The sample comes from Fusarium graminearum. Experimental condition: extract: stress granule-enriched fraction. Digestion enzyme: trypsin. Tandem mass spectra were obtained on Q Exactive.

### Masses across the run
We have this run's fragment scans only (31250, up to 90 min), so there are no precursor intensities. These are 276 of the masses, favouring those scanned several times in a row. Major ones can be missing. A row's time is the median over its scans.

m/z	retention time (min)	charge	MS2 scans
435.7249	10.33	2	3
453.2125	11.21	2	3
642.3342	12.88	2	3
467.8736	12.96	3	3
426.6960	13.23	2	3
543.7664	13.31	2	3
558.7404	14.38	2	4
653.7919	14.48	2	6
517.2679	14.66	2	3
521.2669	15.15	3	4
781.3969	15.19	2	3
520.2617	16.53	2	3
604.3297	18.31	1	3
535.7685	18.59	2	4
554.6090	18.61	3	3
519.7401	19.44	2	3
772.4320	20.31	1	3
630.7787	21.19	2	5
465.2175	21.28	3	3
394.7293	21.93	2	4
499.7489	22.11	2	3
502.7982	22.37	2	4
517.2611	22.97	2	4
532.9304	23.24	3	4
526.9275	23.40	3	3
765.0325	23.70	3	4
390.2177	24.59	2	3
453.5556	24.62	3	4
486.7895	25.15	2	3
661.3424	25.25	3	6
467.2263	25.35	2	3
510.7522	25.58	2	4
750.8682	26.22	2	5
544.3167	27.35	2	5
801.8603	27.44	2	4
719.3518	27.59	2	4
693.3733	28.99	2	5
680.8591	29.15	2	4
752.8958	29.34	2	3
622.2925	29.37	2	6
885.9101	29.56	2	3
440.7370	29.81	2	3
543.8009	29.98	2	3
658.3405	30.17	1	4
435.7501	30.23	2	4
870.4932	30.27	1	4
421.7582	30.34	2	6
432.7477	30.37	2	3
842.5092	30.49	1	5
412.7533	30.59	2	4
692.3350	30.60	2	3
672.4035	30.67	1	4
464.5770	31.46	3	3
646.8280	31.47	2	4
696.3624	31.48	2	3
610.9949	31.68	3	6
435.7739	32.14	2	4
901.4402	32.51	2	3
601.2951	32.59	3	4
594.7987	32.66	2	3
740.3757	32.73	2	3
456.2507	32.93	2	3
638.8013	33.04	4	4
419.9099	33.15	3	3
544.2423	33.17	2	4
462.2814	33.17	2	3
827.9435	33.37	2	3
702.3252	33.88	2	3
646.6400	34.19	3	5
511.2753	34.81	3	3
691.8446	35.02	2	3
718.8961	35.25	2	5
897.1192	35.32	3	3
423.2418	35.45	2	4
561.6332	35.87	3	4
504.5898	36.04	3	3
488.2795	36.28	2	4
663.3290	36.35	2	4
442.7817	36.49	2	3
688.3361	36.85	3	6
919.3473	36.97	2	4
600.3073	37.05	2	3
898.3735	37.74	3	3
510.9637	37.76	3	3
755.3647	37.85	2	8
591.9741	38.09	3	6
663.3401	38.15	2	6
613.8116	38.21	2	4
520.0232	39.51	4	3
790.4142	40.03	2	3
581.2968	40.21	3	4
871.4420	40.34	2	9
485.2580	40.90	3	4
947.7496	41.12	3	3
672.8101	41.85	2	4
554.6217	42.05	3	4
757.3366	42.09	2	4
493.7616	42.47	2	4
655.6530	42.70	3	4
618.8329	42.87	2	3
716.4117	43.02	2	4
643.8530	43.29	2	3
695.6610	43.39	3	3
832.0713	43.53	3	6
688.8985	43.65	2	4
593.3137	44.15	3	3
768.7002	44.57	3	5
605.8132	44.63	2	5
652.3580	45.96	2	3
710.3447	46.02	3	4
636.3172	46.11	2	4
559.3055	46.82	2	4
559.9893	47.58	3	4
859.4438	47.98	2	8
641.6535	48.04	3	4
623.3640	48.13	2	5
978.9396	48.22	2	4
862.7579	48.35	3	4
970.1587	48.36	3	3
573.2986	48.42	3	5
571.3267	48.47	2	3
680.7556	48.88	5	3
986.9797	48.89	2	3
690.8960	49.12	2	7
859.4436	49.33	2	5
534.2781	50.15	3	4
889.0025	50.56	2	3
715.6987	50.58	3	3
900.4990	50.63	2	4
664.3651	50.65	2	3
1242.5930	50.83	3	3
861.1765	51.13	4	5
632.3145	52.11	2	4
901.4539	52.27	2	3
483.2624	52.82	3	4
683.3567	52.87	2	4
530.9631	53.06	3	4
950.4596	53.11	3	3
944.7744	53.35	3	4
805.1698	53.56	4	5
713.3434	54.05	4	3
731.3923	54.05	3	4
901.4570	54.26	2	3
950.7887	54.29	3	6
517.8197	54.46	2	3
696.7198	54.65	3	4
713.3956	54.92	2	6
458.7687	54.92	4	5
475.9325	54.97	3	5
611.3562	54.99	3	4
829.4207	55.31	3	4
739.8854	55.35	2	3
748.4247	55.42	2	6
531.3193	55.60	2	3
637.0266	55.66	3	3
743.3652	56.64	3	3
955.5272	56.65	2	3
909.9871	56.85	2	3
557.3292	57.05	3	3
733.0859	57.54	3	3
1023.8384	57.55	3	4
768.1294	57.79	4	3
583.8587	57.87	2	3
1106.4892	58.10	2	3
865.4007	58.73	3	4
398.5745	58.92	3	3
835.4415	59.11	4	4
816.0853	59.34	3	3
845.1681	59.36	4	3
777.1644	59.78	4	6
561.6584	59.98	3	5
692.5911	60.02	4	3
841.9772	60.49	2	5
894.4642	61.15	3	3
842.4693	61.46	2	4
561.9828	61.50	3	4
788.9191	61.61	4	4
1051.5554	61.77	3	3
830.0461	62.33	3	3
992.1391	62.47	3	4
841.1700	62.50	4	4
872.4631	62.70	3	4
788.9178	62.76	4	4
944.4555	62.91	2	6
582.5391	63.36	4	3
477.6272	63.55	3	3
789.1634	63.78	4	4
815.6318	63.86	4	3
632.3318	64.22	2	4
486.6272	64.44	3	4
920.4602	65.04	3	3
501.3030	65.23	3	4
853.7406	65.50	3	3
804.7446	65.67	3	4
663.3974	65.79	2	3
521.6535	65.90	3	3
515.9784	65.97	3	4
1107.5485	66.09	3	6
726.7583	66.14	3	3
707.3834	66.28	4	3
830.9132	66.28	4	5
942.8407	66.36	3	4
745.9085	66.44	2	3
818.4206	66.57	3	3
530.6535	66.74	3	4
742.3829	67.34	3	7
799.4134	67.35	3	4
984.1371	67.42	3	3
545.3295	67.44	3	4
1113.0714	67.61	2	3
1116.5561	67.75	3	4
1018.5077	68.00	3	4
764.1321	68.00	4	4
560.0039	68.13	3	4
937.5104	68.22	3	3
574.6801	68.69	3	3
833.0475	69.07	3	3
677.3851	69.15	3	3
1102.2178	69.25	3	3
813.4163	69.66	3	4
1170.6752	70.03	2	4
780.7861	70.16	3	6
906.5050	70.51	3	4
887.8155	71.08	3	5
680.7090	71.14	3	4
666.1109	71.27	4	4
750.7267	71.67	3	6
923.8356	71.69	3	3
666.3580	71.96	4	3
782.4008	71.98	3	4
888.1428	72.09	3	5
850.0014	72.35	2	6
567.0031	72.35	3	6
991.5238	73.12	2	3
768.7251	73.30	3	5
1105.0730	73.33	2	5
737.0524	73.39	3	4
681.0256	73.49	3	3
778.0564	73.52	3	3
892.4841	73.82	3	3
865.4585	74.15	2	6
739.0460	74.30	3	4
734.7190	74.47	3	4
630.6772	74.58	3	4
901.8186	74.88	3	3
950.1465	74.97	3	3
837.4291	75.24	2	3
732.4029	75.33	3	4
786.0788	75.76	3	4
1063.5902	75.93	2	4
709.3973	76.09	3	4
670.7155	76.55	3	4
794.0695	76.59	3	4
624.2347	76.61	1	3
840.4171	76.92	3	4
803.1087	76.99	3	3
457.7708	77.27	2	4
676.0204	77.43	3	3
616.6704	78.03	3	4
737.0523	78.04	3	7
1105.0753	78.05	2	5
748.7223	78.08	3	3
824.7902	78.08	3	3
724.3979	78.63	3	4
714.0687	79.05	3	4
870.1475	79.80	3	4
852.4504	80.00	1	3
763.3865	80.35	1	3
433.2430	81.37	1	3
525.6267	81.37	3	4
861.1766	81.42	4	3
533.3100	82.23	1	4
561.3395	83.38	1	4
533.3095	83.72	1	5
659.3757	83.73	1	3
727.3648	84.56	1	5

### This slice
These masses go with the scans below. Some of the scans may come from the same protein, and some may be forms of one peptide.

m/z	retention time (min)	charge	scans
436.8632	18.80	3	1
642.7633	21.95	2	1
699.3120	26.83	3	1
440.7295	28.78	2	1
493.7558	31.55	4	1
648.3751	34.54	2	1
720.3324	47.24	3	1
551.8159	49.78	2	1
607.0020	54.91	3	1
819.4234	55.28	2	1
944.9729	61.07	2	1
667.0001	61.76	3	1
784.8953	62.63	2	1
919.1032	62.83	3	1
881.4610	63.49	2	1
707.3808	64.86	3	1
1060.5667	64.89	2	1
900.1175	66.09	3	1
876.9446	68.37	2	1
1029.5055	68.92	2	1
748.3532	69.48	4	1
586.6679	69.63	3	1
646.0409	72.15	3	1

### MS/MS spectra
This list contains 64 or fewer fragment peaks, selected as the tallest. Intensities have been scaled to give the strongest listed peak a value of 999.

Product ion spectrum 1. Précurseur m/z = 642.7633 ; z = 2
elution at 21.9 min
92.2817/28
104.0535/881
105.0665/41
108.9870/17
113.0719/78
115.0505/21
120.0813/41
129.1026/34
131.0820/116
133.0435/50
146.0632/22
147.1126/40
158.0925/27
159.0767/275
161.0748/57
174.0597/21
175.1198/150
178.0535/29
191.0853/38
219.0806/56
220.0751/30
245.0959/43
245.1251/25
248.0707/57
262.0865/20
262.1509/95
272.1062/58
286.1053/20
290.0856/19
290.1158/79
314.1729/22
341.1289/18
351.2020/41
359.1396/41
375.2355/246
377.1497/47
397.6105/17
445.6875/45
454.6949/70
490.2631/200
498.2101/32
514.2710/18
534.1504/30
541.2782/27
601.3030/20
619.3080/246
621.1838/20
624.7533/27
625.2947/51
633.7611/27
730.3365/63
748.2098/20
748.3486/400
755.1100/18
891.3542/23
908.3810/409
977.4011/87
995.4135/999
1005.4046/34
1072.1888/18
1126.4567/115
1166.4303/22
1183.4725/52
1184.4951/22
Leading candidate: TGMSC(cam)EEDLSR (confident, 99%)
Source protein: Ceramide very long chain fatty acid hydroxylase (FUG_LOCUS89429, A0A2H3HAP7, Gibberella zeae)
Interpreted peaks: 175.1198 y1, 262.1509 y2, 375.2355 y3, 490.2631 y4, 619.3080 y5, 748.3486 y6, 908.3810 y7, 454.6949 y7^2+, 995.4135 y8, 498.2101 y8^2+, 1126.4567 y9, 1183.4725 y10, 159.0767 b2, 290.1158 b3, 377.1497 b4, 158.0925 y1-NH3, 245.1251 y2-NH3, 730.3365 y6-H2O, 891.3542 y7-NH3, 445.6875 y7-H2O^2+, 977.4011 y8-H2O, 272.1062 b3-H2O, 359.1396 b4-H2O, 131.0820 a2, 633.7611 precursor-H2O^2+, 191.0853 int. MS-CO, 219.0806 int. MS, 220.0751 int. SC(cam)-CO, 248.0707 int. SC(cam), 534.1504 int. C(cam)EED, 104.0535 Imm-M, 133.0435 Imm-C(cam)

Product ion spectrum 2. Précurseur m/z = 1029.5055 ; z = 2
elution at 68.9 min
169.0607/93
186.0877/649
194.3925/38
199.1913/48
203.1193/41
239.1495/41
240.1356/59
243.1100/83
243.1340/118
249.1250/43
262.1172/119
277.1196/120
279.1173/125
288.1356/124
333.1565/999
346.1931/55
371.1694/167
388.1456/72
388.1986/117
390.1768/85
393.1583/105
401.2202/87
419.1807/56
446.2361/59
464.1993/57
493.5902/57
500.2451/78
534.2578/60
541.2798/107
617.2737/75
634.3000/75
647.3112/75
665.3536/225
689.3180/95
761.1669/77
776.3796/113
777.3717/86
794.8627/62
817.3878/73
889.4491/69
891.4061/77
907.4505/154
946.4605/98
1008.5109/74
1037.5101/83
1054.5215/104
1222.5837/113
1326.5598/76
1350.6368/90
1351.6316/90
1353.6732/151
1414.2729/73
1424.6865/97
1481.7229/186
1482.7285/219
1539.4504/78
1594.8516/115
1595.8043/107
Leading candidate: unknown

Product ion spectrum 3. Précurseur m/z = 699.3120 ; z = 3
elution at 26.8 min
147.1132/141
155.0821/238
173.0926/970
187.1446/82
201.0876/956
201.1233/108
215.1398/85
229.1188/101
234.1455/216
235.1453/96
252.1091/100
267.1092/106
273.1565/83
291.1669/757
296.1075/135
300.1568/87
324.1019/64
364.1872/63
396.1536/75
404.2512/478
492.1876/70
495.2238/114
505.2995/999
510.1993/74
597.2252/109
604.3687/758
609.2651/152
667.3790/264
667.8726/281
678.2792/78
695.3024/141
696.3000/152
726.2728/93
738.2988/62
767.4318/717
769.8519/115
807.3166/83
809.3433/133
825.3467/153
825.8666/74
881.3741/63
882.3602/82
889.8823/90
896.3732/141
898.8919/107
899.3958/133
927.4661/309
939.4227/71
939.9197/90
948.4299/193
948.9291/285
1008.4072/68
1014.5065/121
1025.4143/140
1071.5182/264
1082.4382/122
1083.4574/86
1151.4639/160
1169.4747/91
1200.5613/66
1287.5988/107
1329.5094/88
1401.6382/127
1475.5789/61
Leading candidate: AEVEEHNSEGSC(cam)YVTIGSK (confident, 99%)
Source protein: Ceramide very long chain fatty acid hydroxylase (FUG_LOCUS89429, A0A2H3HAP7, Gibberella zeae)
Interpreted peaks: 147.1132 y1, 234.1455 y2, 291.1669 y3, 404.2512 y4, 505.2995 y5, 604.3687 y6, 767.4318 y7, 927.4661 y8, 1071.5182 y10, 1200.5613 y11, 1287.5988 y12, 1401.6382 y13, 769.8519 y14^2+, 898.8919 y16^2+, 948.4299 y17^2+, 201.0876 b2, 300.1568 b3, 695.3024 b6, 809.3433 b7, 896.3732 b8, 1025.4143 b9, 1082.4382 b10, 1169.4747 b11, 1329.5094 b12, 273.1565 y3-H2O, 825.8666 y15-NH3^2+, 889.8823 y16-H2O^2+, 939.4227 y17-H2O^2+, 939.9197 y17-NH3^2+, 1151.4639 b11-H2O, 173.0926 a2, 187.1446 int. TI-CO, 201.1233 int. VT, 215.1398 int. TI, 229.1188 int. EV, 252.1091 int. HN, 267.1092 int. EH, 296.1075 int. C(cam)Y-CO, 324.1019 int. C(cam)Y, 364.1872 int. YVT, 396.1536 int. EEH, 495.2238 int. VEEH, 510.1993 int. EEHN, 899.3958 y16^2+ isotope, 948.9291 y17^2+ isotope

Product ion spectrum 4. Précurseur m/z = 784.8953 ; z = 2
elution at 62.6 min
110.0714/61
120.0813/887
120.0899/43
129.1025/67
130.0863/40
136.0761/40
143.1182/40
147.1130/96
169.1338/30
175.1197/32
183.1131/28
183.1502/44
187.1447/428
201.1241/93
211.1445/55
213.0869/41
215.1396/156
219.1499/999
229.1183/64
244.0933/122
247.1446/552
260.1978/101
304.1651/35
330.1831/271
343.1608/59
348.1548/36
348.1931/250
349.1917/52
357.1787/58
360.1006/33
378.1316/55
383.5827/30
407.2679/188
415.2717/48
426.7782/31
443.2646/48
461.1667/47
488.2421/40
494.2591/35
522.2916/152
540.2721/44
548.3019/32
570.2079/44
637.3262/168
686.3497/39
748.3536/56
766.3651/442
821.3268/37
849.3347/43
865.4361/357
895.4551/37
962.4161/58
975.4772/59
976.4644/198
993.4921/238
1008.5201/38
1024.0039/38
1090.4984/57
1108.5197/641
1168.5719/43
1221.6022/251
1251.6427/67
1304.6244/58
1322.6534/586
Leading candidate: FVTLDQVEDDFLK (confident, 99%)
Source protein: LCCL domain-containing protein (FUG_LOCUS257648, A0A2H3FW75, Gibberella zeae)
Interpreted peaks: 147.1130 y1, 260.1978 y2, 407.2679 y3, 522.2916 y4, 637.3262 y5, 766.3651 y6, 865.4361 y7, 993.4921 y8, 1108.5197 y9, 1221.6022 y10, 1322.6534 y11, 247.1446 b2, 348.1931 b3, 129.1025 y1-H2O, 130.0863 y1-NH3, 748.3536 y6-H2O, 975.4772 y8-H2O, 976.4644 y8-NH3, 488.2421 y8-H2O^2+, 1090.4984 y9-H2O, 330.1831 b3-H2O, 443.2646 b4-H2O, 686.3497 b6-H2O, 219.1499 a2, 183.1131 int. VT-H2O, 187.1447 int. TL-CO, 201.1241 int. VT, 215.1396 int. TL, 229.1183 int. LD, 244.0933 int. DQ, 343.1608 int. DQV, 357.1787 int. LDQ, 378.1316 int. DDF, 120.0813 Imm-F

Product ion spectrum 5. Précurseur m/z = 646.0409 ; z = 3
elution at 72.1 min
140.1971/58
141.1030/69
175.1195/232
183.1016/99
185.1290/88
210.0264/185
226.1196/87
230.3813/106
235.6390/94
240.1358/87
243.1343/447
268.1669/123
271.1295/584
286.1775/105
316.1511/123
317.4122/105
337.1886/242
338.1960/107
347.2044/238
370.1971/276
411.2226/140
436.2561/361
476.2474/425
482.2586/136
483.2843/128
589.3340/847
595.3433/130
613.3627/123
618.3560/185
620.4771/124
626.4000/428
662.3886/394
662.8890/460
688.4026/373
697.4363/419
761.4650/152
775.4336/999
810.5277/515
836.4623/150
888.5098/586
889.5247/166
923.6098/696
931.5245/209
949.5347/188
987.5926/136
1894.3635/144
Leading candidate: LATVDIPPAAVLSVLEATR (confident, 99%)
Source protein: Alcohol acetyltransferase FCK4 (FUG_LOCUS133219, A0A679PQ86, Gibberella zeae)
Interpreted peaks: 175.1195 y1, 347.2044 y3, 476.2474 y4, 589.3340 y5, 688.4026 y6, 775.4336 y7, 888.5098 y8, 987.5926 y9, 662.3886 y13^2+, 185.1290 b2, 286.1775 b3, 613.3627 b6, 949.5347 b10, 268.1669 b3-H2O, 482.2586 b5-H2O, 595.3433 b6-H2O, 931.5245 b10-H2O, 240.1358 int. PAA, 243.1343 int. LE, 316.1511 int. TVD, 337.1886 int. PPAA, 436.2561 int. PPAAV, 662.8890 y13^2+ isotope

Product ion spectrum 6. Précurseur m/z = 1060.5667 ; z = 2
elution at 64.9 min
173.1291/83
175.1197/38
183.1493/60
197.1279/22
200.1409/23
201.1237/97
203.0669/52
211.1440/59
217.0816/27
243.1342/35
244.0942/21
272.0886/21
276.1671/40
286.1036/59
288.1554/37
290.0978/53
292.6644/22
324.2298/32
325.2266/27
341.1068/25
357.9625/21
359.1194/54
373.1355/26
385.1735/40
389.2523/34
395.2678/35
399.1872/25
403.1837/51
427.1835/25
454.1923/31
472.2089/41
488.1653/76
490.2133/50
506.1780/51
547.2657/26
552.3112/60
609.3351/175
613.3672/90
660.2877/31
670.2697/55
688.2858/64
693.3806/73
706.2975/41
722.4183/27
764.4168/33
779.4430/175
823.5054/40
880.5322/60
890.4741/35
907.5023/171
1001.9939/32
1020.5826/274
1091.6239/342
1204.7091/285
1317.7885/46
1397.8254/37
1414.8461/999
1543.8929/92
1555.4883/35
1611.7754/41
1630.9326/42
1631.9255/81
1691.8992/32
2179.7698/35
Leading candidate: SLSDSSEPILALQGIGYLTR (confident, 99%)
Source protein: LCCL domain-containing protein (FUG_LOCUS257648, A0A2H3FW75, Gibberella zeae)
Interpreted peaks: 175.1197 y1, 276.1671 y2, 389.2523 y3, 552.3112 y4, 609.3351 y5, 722.4183 y6, 779.4430 y7, 907.5023 y8, 1020.5826 y9, 1091.6239 y10, 1204.7091 y11, 1317.7885 y12, 1414.8461 y13, 1543.8929 y14, 1630.9326 y15, 201.1237 b2, 288.1554 b3, 403.1837 b4, 490.2133 b5, 706.2975 b7, 890.4741 y8-NH3, 1397.8254 y13-NH3, 385.1735 b4-H2O, 472.2089 b5-H2O, 688.2858 b7-H2O, 173.1291 a2, 183.1493 int. PI-CO, 203.0669 int. SD, 211.1440 int. PI, 217.0816 int. SE, 272.0886 int. SDS-H2O, 290.0978 int. SDS, 324.2298 int. PIL, 395.2678 int. PILA, 1631.9255 y15 isotope

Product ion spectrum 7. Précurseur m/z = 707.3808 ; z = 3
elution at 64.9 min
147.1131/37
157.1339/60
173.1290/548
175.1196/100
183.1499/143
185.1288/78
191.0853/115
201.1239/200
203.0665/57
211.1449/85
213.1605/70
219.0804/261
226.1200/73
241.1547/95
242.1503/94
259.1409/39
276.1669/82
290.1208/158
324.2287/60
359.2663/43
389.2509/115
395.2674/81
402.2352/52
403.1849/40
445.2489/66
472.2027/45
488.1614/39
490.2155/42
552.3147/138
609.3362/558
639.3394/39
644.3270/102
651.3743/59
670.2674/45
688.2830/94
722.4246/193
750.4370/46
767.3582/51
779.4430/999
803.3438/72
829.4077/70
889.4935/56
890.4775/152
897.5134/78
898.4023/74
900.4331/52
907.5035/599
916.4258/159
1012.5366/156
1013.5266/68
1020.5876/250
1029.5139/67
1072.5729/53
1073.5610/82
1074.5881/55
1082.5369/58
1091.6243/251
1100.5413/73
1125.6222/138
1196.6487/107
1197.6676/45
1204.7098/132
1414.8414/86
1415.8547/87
The same neutral mass as scan 6, in a different charge state and at about the same time. Recurring here: that scan's y5, y6, y7, y8, y9, y10, y11 and y13.
Leading candidate: SLSDSSEPILALQGIGYLTR (confident, 99%)
Source protein: LCCL domain-containing protein (FUG_LOCUS257648, A0A2H3FW75, Gibberella zeae)
Interpreted peaks: 175.1196 y1, 276.1669 y2, 389.2509 y3, 552.3147 y4, 609.3362 y5, 722.4246 y6, 779.4430 y7, 907.5035 y8, 1020.5876 y9, 1091.6243 y10, 1204.7098 y11, 1414.8414 y13, 201.1239 b2, 403.1849 b4, 490.2155 b5, 803.3438 b8, 916.4258 b9, 1029.5139 b10, 1100.5413 b11, 259.1409 y2-NH3, 889.4935 y8-H2O, 890.4775 y8-NH3, 445.2489 y8-H2O^2+, 1074.5881 y10-NH3, 472.2027 b5-H2O, 688.2830 b7-H2O, 1082.5369 b11-H2O, 173.1290 a2, 157.1339 int. LA-CO, 183.1499 int. PI-CO, 185.1288 int. LA, 203.0665 int. SD, 211.1449 int. PI, 242.1503 int. LQ, 324.2287 int. PIL, 395.2674 int. PILA, 1415.8547 y13 isotope
Probably mixed in: M(ox)AALDFVEYLVK, charge 2, m/z 707.87; its peaks: 147.1131 y1, 219.0804 b2, 359.2663 y3, 651.3743 y5, 750.4370 y6, 897.5134 y7, 1012.5366 y8, 1125.6222 y9

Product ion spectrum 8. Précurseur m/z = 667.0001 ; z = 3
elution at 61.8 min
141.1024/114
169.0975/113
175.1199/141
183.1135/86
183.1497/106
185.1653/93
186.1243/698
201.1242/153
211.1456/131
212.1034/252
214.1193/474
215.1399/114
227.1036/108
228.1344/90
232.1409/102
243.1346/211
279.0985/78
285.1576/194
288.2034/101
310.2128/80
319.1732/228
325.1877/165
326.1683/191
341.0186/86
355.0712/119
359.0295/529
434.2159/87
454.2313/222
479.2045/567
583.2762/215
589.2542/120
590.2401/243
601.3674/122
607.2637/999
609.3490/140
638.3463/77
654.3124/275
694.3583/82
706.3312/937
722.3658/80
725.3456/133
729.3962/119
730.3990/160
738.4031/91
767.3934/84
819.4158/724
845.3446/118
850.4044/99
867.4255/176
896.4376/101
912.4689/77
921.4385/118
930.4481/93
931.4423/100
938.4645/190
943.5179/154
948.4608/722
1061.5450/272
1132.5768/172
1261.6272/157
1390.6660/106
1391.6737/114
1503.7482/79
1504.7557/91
Leading candidate: NVAPNLEEALELVQC(cam)SGR (confident, 99%)
Source protein: CASTOR ACT domain-containing protein (FUG_LOCUS244981, A0A2H3FHC0, Gibberella zeae)
Interpreted peaks: 175.1199 y1, 232.1409 y2, 319.1732 y3, 479.2045 y4, 607.2637 y5, 706.3312 y6, 819.4158 y7, 948.4608 y8, 1061.5450 y9, 1132.5768 y10, 1261.6272 y11, 1390.6660 y12, 1503.7482 y13, 214.1193 b2, 285.1576 b3, 867.4255 b8, 938.4645 b9, 589.2542 y5-H2O, 590.2401 y5-NH3, 930.4481 y8-H2O, 850.4044 b8-NH3, 921.4385 b9-NH3, 186.1243 a2, 141.1024 int. AP-CO, 169.0975 int. AP, 212.1034 int. PN, 215.1399 int. LE-CO, 228.1344 int. NL, 243.1346 int. LE, 325.1877 int. PNL, 454.2313 int. PNLE, 583.2762 int. PNLEE, 654.3124 int. PNLEEA, 1391.6737 y12 isotope, 1504.7557 y13 isotope

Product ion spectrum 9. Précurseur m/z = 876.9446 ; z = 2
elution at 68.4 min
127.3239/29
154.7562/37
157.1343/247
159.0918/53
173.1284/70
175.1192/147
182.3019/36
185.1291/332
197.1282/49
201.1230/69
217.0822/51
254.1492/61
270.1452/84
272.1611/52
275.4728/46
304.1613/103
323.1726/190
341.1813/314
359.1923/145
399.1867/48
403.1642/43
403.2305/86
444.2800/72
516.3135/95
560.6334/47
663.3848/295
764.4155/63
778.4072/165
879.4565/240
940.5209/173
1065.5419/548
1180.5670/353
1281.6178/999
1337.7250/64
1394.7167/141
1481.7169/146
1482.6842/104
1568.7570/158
Leading candidate: ALSSITDWTDFLVER (confident, 99%)
Source protein: Alcohol acetyltransferase FCK4 (FUG_LOCUS133219, A0A679PQ86, Gibberella zeae)
Interpreted peaks: 175.1192 y1, 304.1613 y2, 403.2305 y3, 516.3135 y4, 663.3848 y5, 778.4072 y6, 879.4565 y7, 1065.5419 y8, 1180.5670 y9, 1281.6178 y10, 1394.7167 y11, 1481.7169 y12, 1568.7570 y13, 185.1291 b2, 272.1611 b3, 359.1923 b4, 254.1492 b3-H2O, 341.1813 b4-H2O, 157.1343 a2, 173.1284 int. LS-CO, 201.1230 int. LS, 217.0822 int. TD, 403.1642 int. TDW, 159.0918 Imm-W

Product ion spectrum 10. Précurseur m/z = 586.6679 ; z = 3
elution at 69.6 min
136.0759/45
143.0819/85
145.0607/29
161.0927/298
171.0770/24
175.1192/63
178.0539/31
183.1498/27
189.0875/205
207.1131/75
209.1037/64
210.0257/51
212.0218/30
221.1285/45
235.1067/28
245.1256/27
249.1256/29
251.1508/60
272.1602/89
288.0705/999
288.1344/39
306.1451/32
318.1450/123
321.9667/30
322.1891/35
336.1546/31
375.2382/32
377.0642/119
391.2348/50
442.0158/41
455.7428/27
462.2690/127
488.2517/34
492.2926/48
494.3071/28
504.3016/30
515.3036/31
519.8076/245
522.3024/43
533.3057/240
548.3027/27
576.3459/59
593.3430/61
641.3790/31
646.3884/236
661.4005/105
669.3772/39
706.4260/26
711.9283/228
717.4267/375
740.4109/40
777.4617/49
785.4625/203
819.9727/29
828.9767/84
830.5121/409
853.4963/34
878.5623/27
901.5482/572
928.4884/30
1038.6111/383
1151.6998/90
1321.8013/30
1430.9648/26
Leading candidate: TSFTGLLHALALASLSR (confident, 99%)
Source protein: Alcohol acetyltransferase FCK4 (FUG_LOCUS133219, A0A679PQ86, Gibberella zeae)
Interpreted peaks: 175.1192 y1, 375.2382 y3, 462.2690 y4, 533.3057 y5, 646.3884 y6, 717.4267 y7, 830.5121 y8, 901.5482 y9, 1038.6111 y10, 519.8076 y10^2+, 1151.6998 y11, 576.3459 y11^2+, 1321.8013 y13, 661.4005 y13^2+, 711.9283 y14^2+, 785.4625 y15^2+, 828.9767 y16^2+, 189.0875 b2, 336.1546 b3, 928.4884 b9, 245.1256 y2-NH3, 819.9727 y16-H2O^2+, 171.0770 b2-H2O, 318.1450 b3-H2O, 455.7428 b9-H2O^2+, 161.0927 a2, 207.1131 int. SF-CO, 209.1037 int. HA, 221.1285 int. FT-CO, 235.1067 int. SF, 249.1256 int. FT, 251.1508 int. LH, 272.1602 int. TGL, 288.1344 int. FTG-H2O, 306.1451 int. FTG, 322.1891 int. LHA

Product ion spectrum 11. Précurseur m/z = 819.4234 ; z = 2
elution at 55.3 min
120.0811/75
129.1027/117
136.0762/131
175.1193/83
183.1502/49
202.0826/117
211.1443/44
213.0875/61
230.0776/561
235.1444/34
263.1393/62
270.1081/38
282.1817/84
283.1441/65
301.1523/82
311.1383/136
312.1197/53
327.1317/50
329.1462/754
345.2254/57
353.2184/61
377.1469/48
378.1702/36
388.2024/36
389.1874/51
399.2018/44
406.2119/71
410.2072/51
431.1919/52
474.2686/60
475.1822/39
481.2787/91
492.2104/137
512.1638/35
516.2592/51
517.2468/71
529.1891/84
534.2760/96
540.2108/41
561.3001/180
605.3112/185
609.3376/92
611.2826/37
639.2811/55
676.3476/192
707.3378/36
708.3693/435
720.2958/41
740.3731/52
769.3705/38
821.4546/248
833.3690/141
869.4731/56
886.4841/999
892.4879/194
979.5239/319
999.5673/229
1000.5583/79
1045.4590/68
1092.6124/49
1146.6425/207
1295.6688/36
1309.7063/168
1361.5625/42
Leading candidate: NDVYFLPIAAQQMK (confident, 99%)
Source protein: Elongation factor 1-alpha (FUG_LOCUS521, A0A2H3FNX4, Gibberella zeae)
Interpreted peaks: 406.2119 y3, 534.2760 y4, 605.3112 y5, 676.3476 y6, 886.4841 y8, 999.5673 y9, 1146.6425 y10, 1309.7063 y11, 230.0776 b2, 329.1462 b3, 492.2104 b4, 639.2811 b5, 129.1027 y1-H2O, 388.2024 y3-H2O, 389.1874 y3-NH3, 516.2592 y4-H2O, 517.2468 y4-NH3, 311.1383 b3-H2O, 312.1197 b3-NH3, 475.1822 b4-NH3, 202.0826 a2, 301.1523 a3, 611.2826 a5, 183.1502 int. LP-CO, 211.1443 int. LP, 235.1444 int. VY-CO, 263.1393 int. VY, 282.1817 int. PIA, 353.2184 int. PIAA, 378.1702 int. DVY, 399.2018 int. AAQQ, 410.2072 int. VYF, 481.2787 int. PIAAQ, 609.3376 int. PIAAQQ, 120.0811 Imm-F, 136.0762 Imm-Y

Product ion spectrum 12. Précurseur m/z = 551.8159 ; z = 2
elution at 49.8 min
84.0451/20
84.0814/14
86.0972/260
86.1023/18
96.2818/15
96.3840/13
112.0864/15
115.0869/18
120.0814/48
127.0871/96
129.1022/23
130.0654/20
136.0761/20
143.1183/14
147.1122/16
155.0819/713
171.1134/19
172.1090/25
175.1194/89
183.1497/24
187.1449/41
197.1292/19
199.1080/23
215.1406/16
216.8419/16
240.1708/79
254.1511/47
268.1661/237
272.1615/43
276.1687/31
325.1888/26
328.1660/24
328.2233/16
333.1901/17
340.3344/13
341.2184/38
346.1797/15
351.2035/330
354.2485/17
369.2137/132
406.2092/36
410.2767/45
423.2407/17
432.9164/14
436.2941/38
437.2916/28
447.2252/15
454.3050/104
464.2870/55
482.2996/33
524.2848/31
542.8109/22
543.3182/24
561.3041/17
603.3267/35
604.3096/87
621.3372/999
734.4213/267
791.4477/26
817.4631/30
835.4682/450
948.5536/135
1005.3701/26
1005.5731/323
Leading candidate: PGLTLPTFTR (confident, 99%)
Source protein: Ceramide very long chain fatty acid hydroxylase (FUG_LOCUS89429, A0A2H3HAP7, Gibberella zeae)
Interpreted peaks: 175.1194 y1, 276.1687 y2, 423.2407 y3, 524.2848 y4, 621.3372 y5, 734.4213 y6, 835.4682 y7, 948.5536 y8, 1005.5731 y9, 155.0819 b2, 268.1661 b3, 369.2137 b4, 482.2996 b5, 406.2092 y3-NH3, 603.3267 y5-H2O, 604.3096 y5-NH3, 817.4631 y7-H2O, 351.2035 b4-H2O, 464.2870 b5-H2O, 127.0871 a2, 240.1708 a3, 341.2184 a4, 454.3050 a5, 542.8109 precursor-H2O^2+, 143.1183 int. GL-CO, 171.1134 int. GL, 187.1449 int. LT-CO, 197.1292 int. LT-H2O, 199.1080 int. PT, 215.1406 int. LT, 254.1511 int. GLT-H2O, 272.1615 int. GLT, 328.1660 int. PTF-H2O, 328.2233 int. LTL, 346.1797 int. PTF, 447.2252 int. PTFT, 86.0972 Imm-L/I, 112.0864 Imm-R-NH3, 120.0814 Imm-F

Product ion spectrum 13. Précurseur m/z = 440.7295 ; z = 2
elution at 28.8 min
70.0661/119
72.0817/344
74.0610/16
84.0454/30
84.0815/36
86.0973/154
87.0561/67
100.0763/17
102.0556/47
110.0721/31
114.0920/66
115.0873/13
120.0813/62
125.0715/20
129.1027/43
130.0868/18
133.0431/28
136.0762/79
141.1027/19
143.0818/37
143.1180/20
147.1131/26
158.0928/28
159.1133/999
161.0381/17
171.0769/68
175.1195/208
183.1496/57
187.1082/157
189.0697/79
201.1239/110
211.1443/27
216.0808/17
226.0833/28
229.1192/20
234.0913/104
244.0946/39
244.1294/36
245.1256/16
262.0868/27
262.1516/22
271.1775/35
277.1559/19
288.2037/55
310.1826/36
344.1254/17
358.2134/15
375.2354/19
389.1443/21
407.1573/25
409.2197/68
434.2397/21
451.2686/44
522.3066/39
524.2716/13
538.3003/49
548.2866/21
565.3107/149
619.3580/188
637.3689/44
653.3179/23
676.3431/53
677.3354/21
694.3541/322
Leading candidate: SVENYLR (confident, 99%)
Source protein: Cyclin N-terminal domain-containing protein (FUG_LOCUS356167, A0A2H3FLB5, Gibberella zeae)
Interpreted peaks: 175.1195 y1, 288.2037 y2, 451.2686 y3, 565.3107 y4, 694.3541 y5, 187.1082 b2, 158.0928 y1-NH3, 271.1775 y2-NH3, 434.2397 y3-NH3, 548.2866 y4-NH3, 676.3431 y5-H2O, 159.1133 a2, 201.1239 int. VE-CO, 226.0833 int. EN-H2O, 229.1192 int. VE, 244.0946 int. EN, 277.1559 int. YL, 389.1443 int. ENY-H2O, 407.1573 int. ENY, 72.0817 Imm-V, 84.0454 Imm-E-H2O, 86.0973 Imm-L/I, 87.0561 Imm-N, 102.0556 Imm-E, 136.0762 Imm-Y
Probably mixed in: SGVVYLSR, charge 2, m/z 440.75; its peaks: 244.1294 b3, 262.1516 y2, 375.2354 y3, 538.3003 y4, 637.3689 y5

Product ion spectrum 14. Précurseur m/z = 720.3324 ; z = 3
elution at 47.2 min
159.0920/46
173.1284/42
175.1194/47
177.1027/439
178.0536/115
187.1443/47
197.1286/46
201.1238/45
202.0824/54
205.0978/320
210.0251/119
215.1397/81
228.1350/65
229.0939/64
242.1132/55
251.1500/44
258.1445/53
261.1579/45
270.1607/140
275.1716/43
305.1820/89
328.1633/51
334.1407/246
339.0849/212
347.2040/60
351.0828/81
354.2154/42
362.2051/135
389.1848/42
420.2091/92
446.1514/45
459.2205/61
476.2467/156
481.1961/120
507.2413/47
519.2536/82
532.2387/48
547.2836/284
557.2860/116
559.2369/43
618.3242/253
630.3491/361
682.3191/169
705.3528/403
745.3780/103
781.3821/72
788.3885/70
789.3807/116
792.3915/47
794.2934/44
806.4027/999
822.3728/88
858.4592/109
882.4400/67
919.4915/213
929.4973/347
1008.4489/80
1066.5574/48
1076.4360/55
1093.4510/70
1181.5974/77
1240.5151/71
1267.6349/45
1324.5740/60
Leading candidate: GFELSDNESNFITSAANSQK (confident, 99%)
Source protein: CASTOR ACT domain-containing protein (FUG_LOCUS244981, A0A2H3FHC0, Gibberella zeae)
Interpreted peaks: 275.1716 y2, 362.2051 y3, 476.2467 y4, 547.2836 y5, 618.3242 y6, 705.3528 y7, 806.4027 y8, 919.4915 y9, 1066.5574 y10, 1267.6349 y12, 205.0978 b2, 334.1407 b3, 1093.4510 b10, 1240.5151 b11, 258.1445 y2-NH3, 459.2205 y4-NH3, 788.3885 y8-H2O, 789.3807 y8-NH3, 177.1027 a2, 173.1284 int. LS-CO, 187.1443 int. IT-CO, 197.1286 int. IT-H2O, 201.1238 int. LS, 202.0824 int. SN, 215.1397 int. IT, 446.1514 int. SDNE

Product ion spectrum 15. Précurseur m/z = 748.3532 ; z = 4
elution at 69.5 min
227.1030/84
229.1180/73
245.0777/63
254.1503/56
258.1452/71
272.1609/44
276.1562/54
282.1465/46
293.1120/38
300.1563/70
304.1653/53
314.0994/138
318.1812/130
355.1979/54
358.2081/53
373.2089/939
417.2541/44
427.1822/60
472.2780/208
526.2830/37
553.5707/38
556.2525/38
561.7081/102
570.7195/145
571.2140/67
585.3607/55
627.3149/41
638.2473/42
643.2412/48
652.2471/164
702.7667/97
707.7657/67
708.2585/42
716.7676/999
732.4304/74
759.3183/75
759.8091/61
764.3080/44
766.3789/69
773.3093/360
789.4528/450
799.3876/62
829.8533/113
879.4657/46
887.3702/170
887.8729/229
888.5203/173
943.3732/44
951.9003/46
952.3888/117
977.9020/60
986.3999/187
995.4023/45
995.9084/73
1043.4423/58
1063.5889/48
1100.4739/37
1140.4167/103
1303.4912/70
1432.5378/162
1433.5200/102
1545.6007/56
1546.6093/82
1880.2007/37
Leading candidate: DSDSHTHSDSAYEILDESLVGFLVPEK (confident, 99%)
Source protein: Ceramide very long chain fatty acid hydroxylase (FUG_LOCUS89429, A0A2H3HAP7, Gibberella zeae)
Interpreted peaks: 276.1562 y2, 373.2089 y3, 472.2780 y4, 585.3607 y5, 732.4304 y6, 789.4528 y7, 888.5203 y8, 1140.4167 b11, 570.7195 b11^2+, 1303.4912 b12, 652.2471 b12^2+, 1432.5378 b13, 716.7676 b13^2+, 1545.6007 b14, 773.3093 b14^2+, 829.8533 b15^2+, 553.5707 b15^3+, 887.3702 b16^2+, 995.4023 b18^2+, 258.1452 y2-H2O, 355.1979 y3-H2O, 358.2081 y6-NH3^2+, 561.7081 b11-H2O^2+, 707.7657 b13-H2O^2+, 764.3080 b14-H2O^2+, 986.3999 b18-H2O^2+, 227.1030 int. PE, 229.1180 int. LD, 245.0777 int. DE, 293.1120 int. YE, 304.1653 int. VGF, 318.1812 int. GFL, 417.2541 int. LVGF, 887.8729 b16^2+ isotope, 995.9084 b18^2+ isotope, 1546.6093 b14 isotope

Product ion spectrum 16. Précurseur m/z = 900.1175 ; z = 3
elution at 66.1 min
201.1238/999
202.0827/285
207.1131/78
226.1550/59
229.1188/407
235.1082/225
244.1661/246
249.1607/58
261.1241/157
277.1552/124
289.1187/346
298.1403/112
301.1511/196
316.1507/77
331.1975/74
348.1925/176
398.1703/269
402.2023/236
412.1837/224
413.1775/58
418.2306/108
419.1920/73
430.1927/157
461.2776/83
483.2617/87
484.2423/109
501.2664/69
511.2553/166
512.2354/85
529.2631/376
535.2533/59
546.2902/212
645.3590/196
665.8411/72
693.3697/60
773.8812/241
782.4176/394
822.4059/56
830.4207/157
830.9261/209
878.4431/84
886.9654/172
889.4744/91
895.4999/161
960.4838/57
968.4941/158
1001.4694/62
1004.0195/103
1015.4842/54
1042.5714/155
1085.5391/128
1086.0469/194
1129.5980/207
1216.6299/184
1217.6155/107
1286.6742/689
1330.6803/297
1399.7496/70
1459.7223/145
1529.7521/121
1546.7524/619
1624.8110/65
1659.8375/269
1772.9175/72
Leading candidate: DISNVYAYLLSENSSFLHVQSSPK (confident, 99%)
Source protein: Cyclin N-terminal domain-containing protein (FUG_LOCUS356167, A0A2H3FLB5, Gibberella zeae)
Interpreted peaks: 244.1661 y2, 331.1975 y3, 418.2306 y4, 546.2902 y5, 645.3590 y6, 782.4176 y7, 895.4999 y8, 1042.5714 y9, 1129.5980 y10, 1216.6299 y11, 1330.6803 y12, 665.8411 y12^2+, 1459.7223 y13, 1546.7524 y14, 773.8812 y14^2+, 1659.8375 y15, 830.4207 y15^2+, 1772.9175 y16, 886.9654 y16^2+, 968.4941 y17^2+, 1004.0195 y18^2+, 1085.5391 y19^2+, 229.1188 b2, 316.1507 b3, 430.1927 b4, 529.2631 b5, 226.1550 y2-H2O, 878.4431 y16-NH3^2+, 298.1403 b3-H2O, 412.1837 b4-H2O, 511.2553 b5-H2O, 512.2354 b5-NH3, 201.1238 a2, 402.2023 a4, 501.2664 a5, 202.0827 int. SN, 207.1131 int. YA-CO, 235.1082 int. YA, 249.1607 int. YL-CO, 277.1552 int. YL, 301.1511 int. SNV, 348.1925 int. AYL, 398.1703 int. YAY, 461.2776 int. AYLL, 830.9261 y15^2+ isotope, 1086.0469 y19^2+ isotope

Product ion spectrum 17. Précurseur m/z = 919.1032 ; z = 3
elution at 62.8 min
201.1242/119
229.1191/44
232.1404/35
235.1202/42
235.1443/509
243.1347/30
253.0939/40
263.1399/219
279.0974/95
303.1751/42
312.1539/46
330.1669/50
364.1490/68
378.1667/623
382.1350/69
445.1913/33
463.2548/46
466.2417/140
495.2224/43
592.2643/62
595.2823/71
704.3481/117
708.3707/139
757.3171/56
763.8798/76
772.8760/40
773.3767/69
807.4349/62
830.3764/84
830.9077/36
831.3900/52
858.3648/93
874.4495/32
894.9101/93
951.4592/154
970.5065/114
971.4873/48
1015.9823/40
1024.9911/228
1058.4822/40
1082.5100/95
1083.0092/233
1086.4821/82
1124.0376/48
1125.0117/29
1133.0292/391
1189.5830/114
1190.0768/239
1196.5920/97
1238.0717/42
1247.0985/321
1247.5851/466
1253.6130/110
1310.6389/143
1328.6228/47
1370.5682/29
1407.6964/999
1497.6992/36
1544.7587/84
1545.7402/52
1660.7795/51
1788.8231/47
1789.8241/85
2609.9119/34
Leading candidate: VYDITDFIEDHPGGPEYVLEYAGR (confident, 99%)
Source protein: Ceramide very long chain fatty acid hydroxylase (FUG_LOCUS89429, A0A2H3HAP7, Gibberella zeae)
Interpreted peaks: 232.1404 y2, 303.1751 y3, 466.2417 y4, 595.2823 y5, 708.3707 y6, 807.4349 y7, 970.5065 y8, 1196.5920 y10, 1253.6130 y11, 1310.6389 y12, 1407.6964 y13, 704.3481 y13^2+, 1544.7587 y14, 772.8760 y14^2+, 830.3764 y15^2+, 1788.8231 y16, 894.9101 y16^2+, 951.4592 y17^2+, 1024.9911 y18^2+, 1082.5100 y19^2+, 1133.0292 y20^2+, 1189.5830 y21^2+, 1247.0985 y22^2+, 1328.6228 y23^2+, 263.1399 b2, 378.1667 b3, 763.8798 y14-H2O^2+, 1015.9823 y18-H2O^2+, 1124.0376 y20-H2O^2+, 1238.0717 y22-H2O^2+, 235.1443 a2, 201.1242 int. DI-CO, 229.1191 int. DI, 235.1202 int. HP, 243.1347 int. IE, 253.0939 int. DH, 279.0974 int. YD, 312.1539 int. DIT-H2O, 330.1669 int. DIT, 364.1490 int. TDF, 382.1350 int. EDH, 445.1913 int. DITD, 495.2224 int. IEDH, 773.3767 y14^2+ isotope, 1083.0092 y19^2+ isotope, 1190.0768 y21^2+ isotope, 1789.8241 y16 isotope

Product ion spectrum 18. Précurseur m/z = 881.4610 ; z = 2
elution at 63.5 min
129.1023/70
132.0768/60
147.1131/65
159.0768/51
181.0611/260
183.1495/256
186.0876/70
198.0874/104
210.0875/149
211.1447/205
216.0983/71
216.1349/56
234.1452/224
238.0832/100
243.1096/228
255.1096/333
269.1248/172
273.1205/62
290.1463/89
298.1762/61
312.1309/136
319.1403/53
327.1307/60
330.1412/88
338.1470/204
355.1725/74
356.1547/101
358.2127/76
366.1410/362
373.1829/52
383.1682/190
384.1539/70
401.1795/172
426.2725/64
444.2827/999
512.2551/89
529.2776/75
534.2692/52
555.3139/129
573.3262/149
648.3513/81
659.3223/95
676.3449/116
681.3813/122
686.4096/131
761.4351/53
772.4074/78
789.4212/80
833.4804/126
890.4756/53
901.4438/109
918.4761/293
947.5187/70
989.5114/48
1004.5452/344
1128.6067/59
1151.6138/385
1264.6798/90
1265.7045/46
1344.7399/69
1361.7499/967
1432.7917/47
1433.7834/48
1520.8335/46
Leading candidate: GGQSAPLFGNFLEPLSK (confident, 99%)
Source protein: Ceramide very long chain fatty acid hydroxylase (FUG_LOCUS89429, A0A2H3HAP7, Gibberella zeae)
Interpreted peaks: 147.1131 y1, 234.1452 y2, 444.2827 y4, 573.3262 y5, 686.4096 y6, 833.4804 y7, 947.5187 y8, 1004.5452 y9, 1151.6138 y10, 1361.7499 y12, 681.3813 y12^2+, 1432.7917 y13, 243.1096 b3, 330.1412 b4, 401.1795 b5, 129.1023 y1-H2O, 216.1349 y2-H2O, 426.2725 y4-H2O, 555.3139 y5-H2O, 312.1309 b4-H2O, 383.1682 b5-H2O, 384.1539 b5-NH3, 373.1829 a5, 159.0768 int. SA, 183.1495 int. PL-CO, 186.0876 int. GQ, 198.0874 int. QS-H2O, 211.1447 int. PL, 216.0983 int. QS, 255.1096 int. GQS-H2O, 273.1205 int. GQS, 298.1762 int. PLS, 319.1403 int. FGN, 358.2127 int. PLF, 529.2776 int. PLFGN, 676.3449 int. PLFGNF, 1433.7834 y13 isotope

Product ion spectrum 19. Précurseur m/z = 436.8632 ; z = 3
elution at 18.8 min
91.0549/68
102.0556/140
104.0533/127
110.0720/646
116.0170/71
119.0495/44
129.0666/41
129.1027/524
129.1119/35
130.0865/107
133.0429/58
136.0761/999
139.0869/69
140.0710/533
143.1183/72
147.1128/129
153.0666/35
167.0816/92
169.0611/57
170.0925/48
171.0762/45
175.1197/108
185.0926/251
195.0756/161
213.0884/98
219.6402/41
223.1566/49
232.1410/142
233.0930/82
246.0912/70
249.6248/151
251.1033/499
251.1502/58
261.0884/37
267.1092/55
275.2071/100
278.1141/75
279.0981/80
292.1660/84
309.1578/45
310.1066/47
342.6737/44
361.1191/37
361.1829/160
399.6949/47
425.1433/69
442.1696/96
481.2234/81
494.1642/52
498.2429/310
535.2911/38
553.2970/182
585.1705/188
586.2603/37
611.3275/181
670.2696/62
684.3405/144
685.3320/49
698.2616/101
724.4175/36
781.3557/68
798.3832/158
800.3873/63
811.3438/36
Leading candidate: ETDYNMDYKK selected as M+2 (confident, 99%)
Source protein: Ceramide very long chain fatty acid hydroxylase (FUG_LOCUS89429, A0A2H3HAP7, Gibberella zeae)
Interpreted peaks: 147.1128 y1, 275.2071 y2, 219.6402 y3^2+, 553.2970 y4, 684.3405 y5, 342.6737 y5^2+, 798.3832 y6, 399.6949 y6^2+, 481.2234 y7^2+, 129.1027 y1-H2O, 130.0865 y1-NH3, 535.2911 y4-H2O, 781.3557 y6-NH3, 213.0884 b2-H2O, 102.0556 a1, 361.1191 int. NMD, 104.0533 Imm-M, 136.0761 Imm-Y

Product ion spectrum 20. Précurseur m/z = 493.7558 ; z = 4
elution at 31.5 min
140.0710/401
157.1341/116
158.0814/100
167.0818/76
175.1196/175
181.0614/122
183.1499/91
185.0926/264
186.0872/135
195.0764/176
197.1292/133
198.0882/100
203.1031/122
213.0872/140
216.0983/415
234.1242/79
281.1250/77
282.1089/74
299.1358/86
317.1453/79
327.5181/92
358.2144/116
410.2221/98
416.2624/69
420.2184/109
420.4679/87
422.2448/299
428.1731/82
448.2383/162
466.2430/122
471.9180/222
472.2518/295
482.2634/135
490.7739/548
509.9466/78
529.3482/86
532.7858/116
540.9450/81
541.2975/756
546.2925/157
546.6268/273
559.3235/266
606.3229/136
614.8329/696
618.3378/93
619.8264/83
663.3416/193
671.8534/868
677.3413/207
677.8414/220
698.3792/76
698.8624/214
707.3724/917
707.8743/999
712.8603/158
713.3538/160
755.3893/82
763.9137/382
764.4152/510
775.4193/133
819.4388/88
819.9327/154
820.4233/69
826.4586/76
Leading candidate: ETSQLANFTHQRPSISR (confident, 99%)
Source protein: CASTOR ACT domain-containing protein (FUG_LOCUS244981, A0A2H3FHC0, Gibberella zeae)
Interpreted peaks: 175.1196 y1, 559.3235 y5, 358.2144 y6^2+, 422.2448 y7^2+, 490.7739 y8^2+, 327.5181 y8^3+, 541.2975 y9^2+, 614.8329 y10^2+, 410.2221 y10^3+, 671.8534 y11^2+, 448.2383 y11^3+, 707.3724 y12^2+, 471.9180 y12^3+, 763.9137 y13^2+, 826.4586 y7-NH3, 482.2634 y8-NH3^2+, 532.7858 y9-NH3^2+, 606.3229 y10-NH3^2+, 663.3416 y11-NH3^2+, 698.8624 y12-NH3^2+, 213.0872 b2-H2O, 203.1031 a2, 167.0818 int. PS-H2O, 185.0926 int. PS, 186.0872 int. AN, 198.0882 int. SQ-H2O, 216.0983 int. SQ, 299.1358 int. TSQ-H2O, 317.1453 int. TSQ, 472.2518 y12^3+ isotope, 707.8743 y12^2+ isotope, 764.4152 y13^2+ isotope

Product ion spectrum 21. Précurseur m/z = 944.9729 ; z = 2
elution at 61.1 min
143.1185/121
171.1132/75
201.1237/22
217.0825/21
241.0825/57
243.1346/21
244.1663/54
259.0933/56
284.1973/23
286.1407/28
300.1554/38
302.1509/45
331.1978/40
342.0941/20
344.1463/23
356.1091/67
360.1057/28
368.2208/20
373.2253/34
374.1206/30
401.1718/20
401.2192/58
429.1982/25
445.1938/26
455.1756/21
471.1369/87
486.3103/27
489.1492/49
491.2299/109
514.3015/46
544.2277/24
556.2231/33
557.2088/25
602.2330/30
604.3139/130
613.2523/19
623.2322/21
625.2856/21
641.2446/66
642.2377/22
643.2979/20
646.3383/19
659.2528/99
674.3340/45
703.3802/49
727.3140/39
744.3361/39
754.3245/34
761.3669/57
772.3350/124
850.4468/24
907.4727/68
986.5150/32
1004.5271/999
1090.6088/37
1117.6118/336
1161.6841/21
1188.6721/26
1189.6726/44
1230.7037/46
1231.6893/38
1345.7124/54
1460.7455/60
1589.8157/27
Leading candidate: GIEEDDILPGFVLC(cam)SPK (confident, 99%)
Source protein: Elongation factor 1-alpha (FUG_LOCUS521, A0A2H3FNX4, Gibberella zeae)
Interpreted peaks: 244.1663 y2, 331.1978 y3, 491.2299 y4, 604.3139 y5, 703.3802 y6, 850.4468 y7, 907.4727 y8, 1004.5271 y9, 1117.6118 y10, 1230.7037 y11, 1345.7124 y12, 1460.7455 y13, 171.1132 b2, 300.1554 b3, 429.1982 b4, 544.2277 b5, 659.2528 b6, 772.3350 b7, 986.5150 y9-H2O, 641.2446 b6-H2O, 754.3245 b7-H2O, 143.1185 a2, 241.0825 int. EE-H2O, 243.1346 int. IE, 259.0933 int. EE, 302.1509 int. PGF, 342.0941 int. EDD-H2O, 344.1463 int. DDI, 356.1091 int. EED-H2O, 360.1057 int. EDD, 374.1206 int. EED, 401.2192 int. PGFV, 489.1492 int. EEDD, 514.3015 int. PGFVL, 674.3340 int. PGFVLC(cam)

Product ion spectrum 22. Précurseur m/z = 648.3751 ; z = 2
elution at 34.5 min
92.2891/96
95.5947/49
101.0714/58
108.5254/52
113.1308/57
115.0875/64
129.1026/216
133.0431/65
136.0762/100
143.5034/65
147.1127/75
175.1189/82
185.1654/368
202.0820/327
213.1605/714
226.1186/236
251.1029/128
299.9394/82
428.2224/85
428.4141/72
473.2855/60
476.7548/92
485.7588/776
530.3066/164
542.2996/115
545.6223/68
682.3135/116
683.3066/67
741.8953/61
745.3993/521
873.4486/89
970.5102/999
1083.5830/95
Leading candidate: VLLPQSQGAGGLR (confident, 99%)
Source protein: CASTOR ACT domain-containing protein (FUG_LOCUS244981, A0A2H3FHC0, Gibberella zeae)
Interpreted peaks: 175.1189 y1, 473.2855 y5, 530.3066 y6, 745.3993 y8, 873.4486 y9, 970.5102 y10, 485.7588 y10^2+, 1083.5830 y11, 542.2996 y11^2+, 213.1605 b2, 428.2224 y9-H2O^2+, 476.7548 y10-H2O^2+, 185.1654 a2, 226.1186 int. PQ, 101.0714 Imm-Q

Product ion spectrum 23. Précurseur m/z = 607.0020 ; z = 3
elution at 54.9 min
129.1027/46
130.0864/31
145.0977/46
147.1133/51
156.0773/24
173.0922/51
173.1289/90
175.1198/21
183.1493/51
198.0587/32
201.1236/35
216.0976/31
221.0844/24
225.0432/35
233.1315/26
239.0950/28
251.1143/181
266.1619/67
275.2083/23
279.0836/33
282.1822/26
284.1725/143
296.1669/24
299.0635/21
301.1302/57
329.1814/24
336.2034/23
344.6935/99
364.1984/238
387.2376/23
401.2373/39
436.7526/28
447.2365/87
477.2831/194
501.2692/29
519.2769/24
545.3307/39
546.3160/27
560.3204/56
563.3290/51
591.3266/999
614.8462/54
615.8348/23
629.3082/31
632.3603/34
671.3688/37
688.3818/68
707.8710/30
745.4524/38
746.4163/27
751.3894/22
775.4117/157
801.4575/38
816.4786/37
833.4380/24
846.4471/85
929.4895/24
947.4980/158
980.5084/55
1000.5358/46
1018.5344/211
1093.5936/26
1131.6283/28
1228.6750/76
Leading candidate: (ac)-AHLLNPLATASQLYHK (confident, 99%)
Source protein: Cyclin N-terminal domain-containing protein (FUG_LOCUS356167, A0A2H3FLB5, Gibberella zeae)
Interpreted peaks: 147.1133 y1, 284.1725 y2, 447.2365 y3, 560.3204 y4, 775.4117 y6, 846.4471 y7, 947.4980 y8, 1018.5344 y9, 1228.6750 y11, 251.1143 b2, 364.1984 b3, 477.2831 b4, 591.3266 b5, 296.1669 b5^2+, 688.3818 b6, 344.6935 b6^2+, 801.4575 b7, 401.2373 b7^2+, 436.7526 b8^2+, 1131.6283 b11, 129.1027 y1-H2O, 130.0864 y1-NH3, 266.1619 y2-H2O, 929.4895 y8-H2O, 336.2034 a3, 563.3290 a5, 145.0977 int. AT-CO, 173.0922 int. AT, 216.0976 int. SQ, 282.1822 int. PLA, 301.1302 int. YH, 329.1814 int. SQL

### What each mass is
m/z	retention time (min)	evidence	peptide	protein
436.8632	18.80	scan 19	ETDYNMDYKK selected as M+2	Ceramide very long chain fatty acid hydroxylase (A0A2H3HAP7)
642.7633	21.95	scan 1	TGMSC(cam)EEDLSR	Ceramide very long chain fatty acid hydroxylase (A0A2H3HAP7)
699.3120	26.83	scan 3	AEVEEHNSEGSC(cam)YVTIGSK	Ceramide very long chain fatty acid hydroxylase (A0A2H3HAP7)
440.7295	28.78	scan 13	SVENYLR	Cyclin N-terminal domain-containing protein (A0A2H3FLB5)
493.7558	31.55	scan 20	ETSQLANFTHQRPSISR	CASTOR ACT domain-containing protein (A0A2H3FHC0)
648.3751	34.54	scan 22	VLLPQSQGAGGLR	CASTOR ACT domain-containing protein (A0A2H3FHC0)
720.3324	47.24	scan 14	GFELSDNESNFITSAANSQK	CASTOR ACT domain-containing protein (A0A2H3FHC0)
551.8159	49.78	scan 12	PGLTLPTFTR	Ceramide very long chain fatty acid hydroxylase (A0A2H3HAP7)
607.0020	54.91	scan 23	(ac)-AHLLNPLATASQLYHK	Cyclin N-terminal domain-containing protein (A0A2H3FLB5)
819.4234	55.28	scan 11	NDVYFLPIAAQQMK	Elongation factor 1-alpha (A0A2H3FNX4)
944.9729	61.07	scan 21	GIEEDDILPGFVLC(cam)SPK	Elongation factor 1-alpha (A0A2H3FNX4)
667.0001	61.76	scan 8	NVAPNLEEALELVQC(cam)SGR	CASTOR ACT domain-containing protein (A0A2H3FHC0)
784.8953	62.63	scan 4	FVTLDQVEDDFLK	LCCL domain-containing protein (A0A2H3FW75)
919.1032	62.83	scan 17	VYDITDFIEDHPGGPEYVLEYAGR	Ceramide very long chain fatty acid hydroxylase (A0A2H3HAP7)
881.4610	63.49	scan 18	GGQSAPLFGNFLEPLSK	Ceramide very long chain fatty acid hydroxylase (A0A2H3HAP7)
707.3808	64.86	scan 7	SLSDSSEPILALQGIGYLTR	LCCL domain-containing protein (A0A2H3FW75)
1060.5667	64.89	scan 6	SLSDSSEPILALQGIGYLTR	LCCL domain-containing protein (A0A2H3FW75)
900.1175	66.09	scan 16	DISNVYAYLLSENSSFLHVQSSPK	Cyclin N-terminal domain-containing protein (A0A2H3FLB5)
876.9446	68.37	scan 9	ALSSITDWTDFLVER	Alcohol acetyltransferase FCK4 (A0A679PQ86)
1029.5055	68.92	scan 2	unlabelled	-
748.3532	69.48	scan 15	DSDSHTHSDSAYEILDESLVGFLVPEK	Ceramide very long chain fatty acid hydroxylase (A0A2H3HAP7)
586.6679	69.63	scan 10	TSFTGLLHALALASLSR	Alcohol acetyltransferase FCK4 (A0A679PQ86)
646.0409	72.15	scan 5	LATVDIPPAAVLSVLEATR	Alcohol acetyltransferase FCK4 (A0A679PQ86)

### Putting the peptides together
- Scans 1, 3, 12, 15, 17, 18 and 19: 7 peptides of Ceramide very long chain fatty acid hydroxylase (FUG_LOCUS89429, A0A2H3HAP7, Gibberella zeae). These scans cover residues 2-54, 62-88, 119-139 and 175-191 of its 379 residues.
- Scans 4, 6 and 7: 2 peptides of LCCL domain-containing protein (FUG_LOCUS257648, A0A2H3FW75, Gibberella zeae). These scans cover residues 21-40 and 111-123 of its 186 residues.
- Scans 5, 9 and 10: 3 peptides of Alcohol acetyltransferase FCK4 (FUG_LOCUS133219, A0A679PQ86, Gibberella zeae). These scans cover residues 243-261, 265-281 and 370-384 of its 520 residues.
- Scans 8, 14, 20 and 22: 4 peptides of CASTOR ACT domain-containing protein (FUG_LOCUS244981, A0A2H3FHC0, Gibberella zeae). These scans cover residues 32-44, 166-185 and 219-253 of its 391 residues.
- Scans 11 and 21: 2 peptides of Elongation factor 1-alpha (FUG_LOCUS521, A0A2H3FNX4, Gibberella zeae). These scans cover residues 461-474 and 578-594 of its 712 residues.
- Scans 13, 16 and 23: 3 peptides of Cyclin N-terminal domain-containing protein (FUG_LOCUS356167, A0A2H3FLB5, Gibberella zeae). These scans cover residues 2-17, 97-120 and 249-255 of its 304 residues.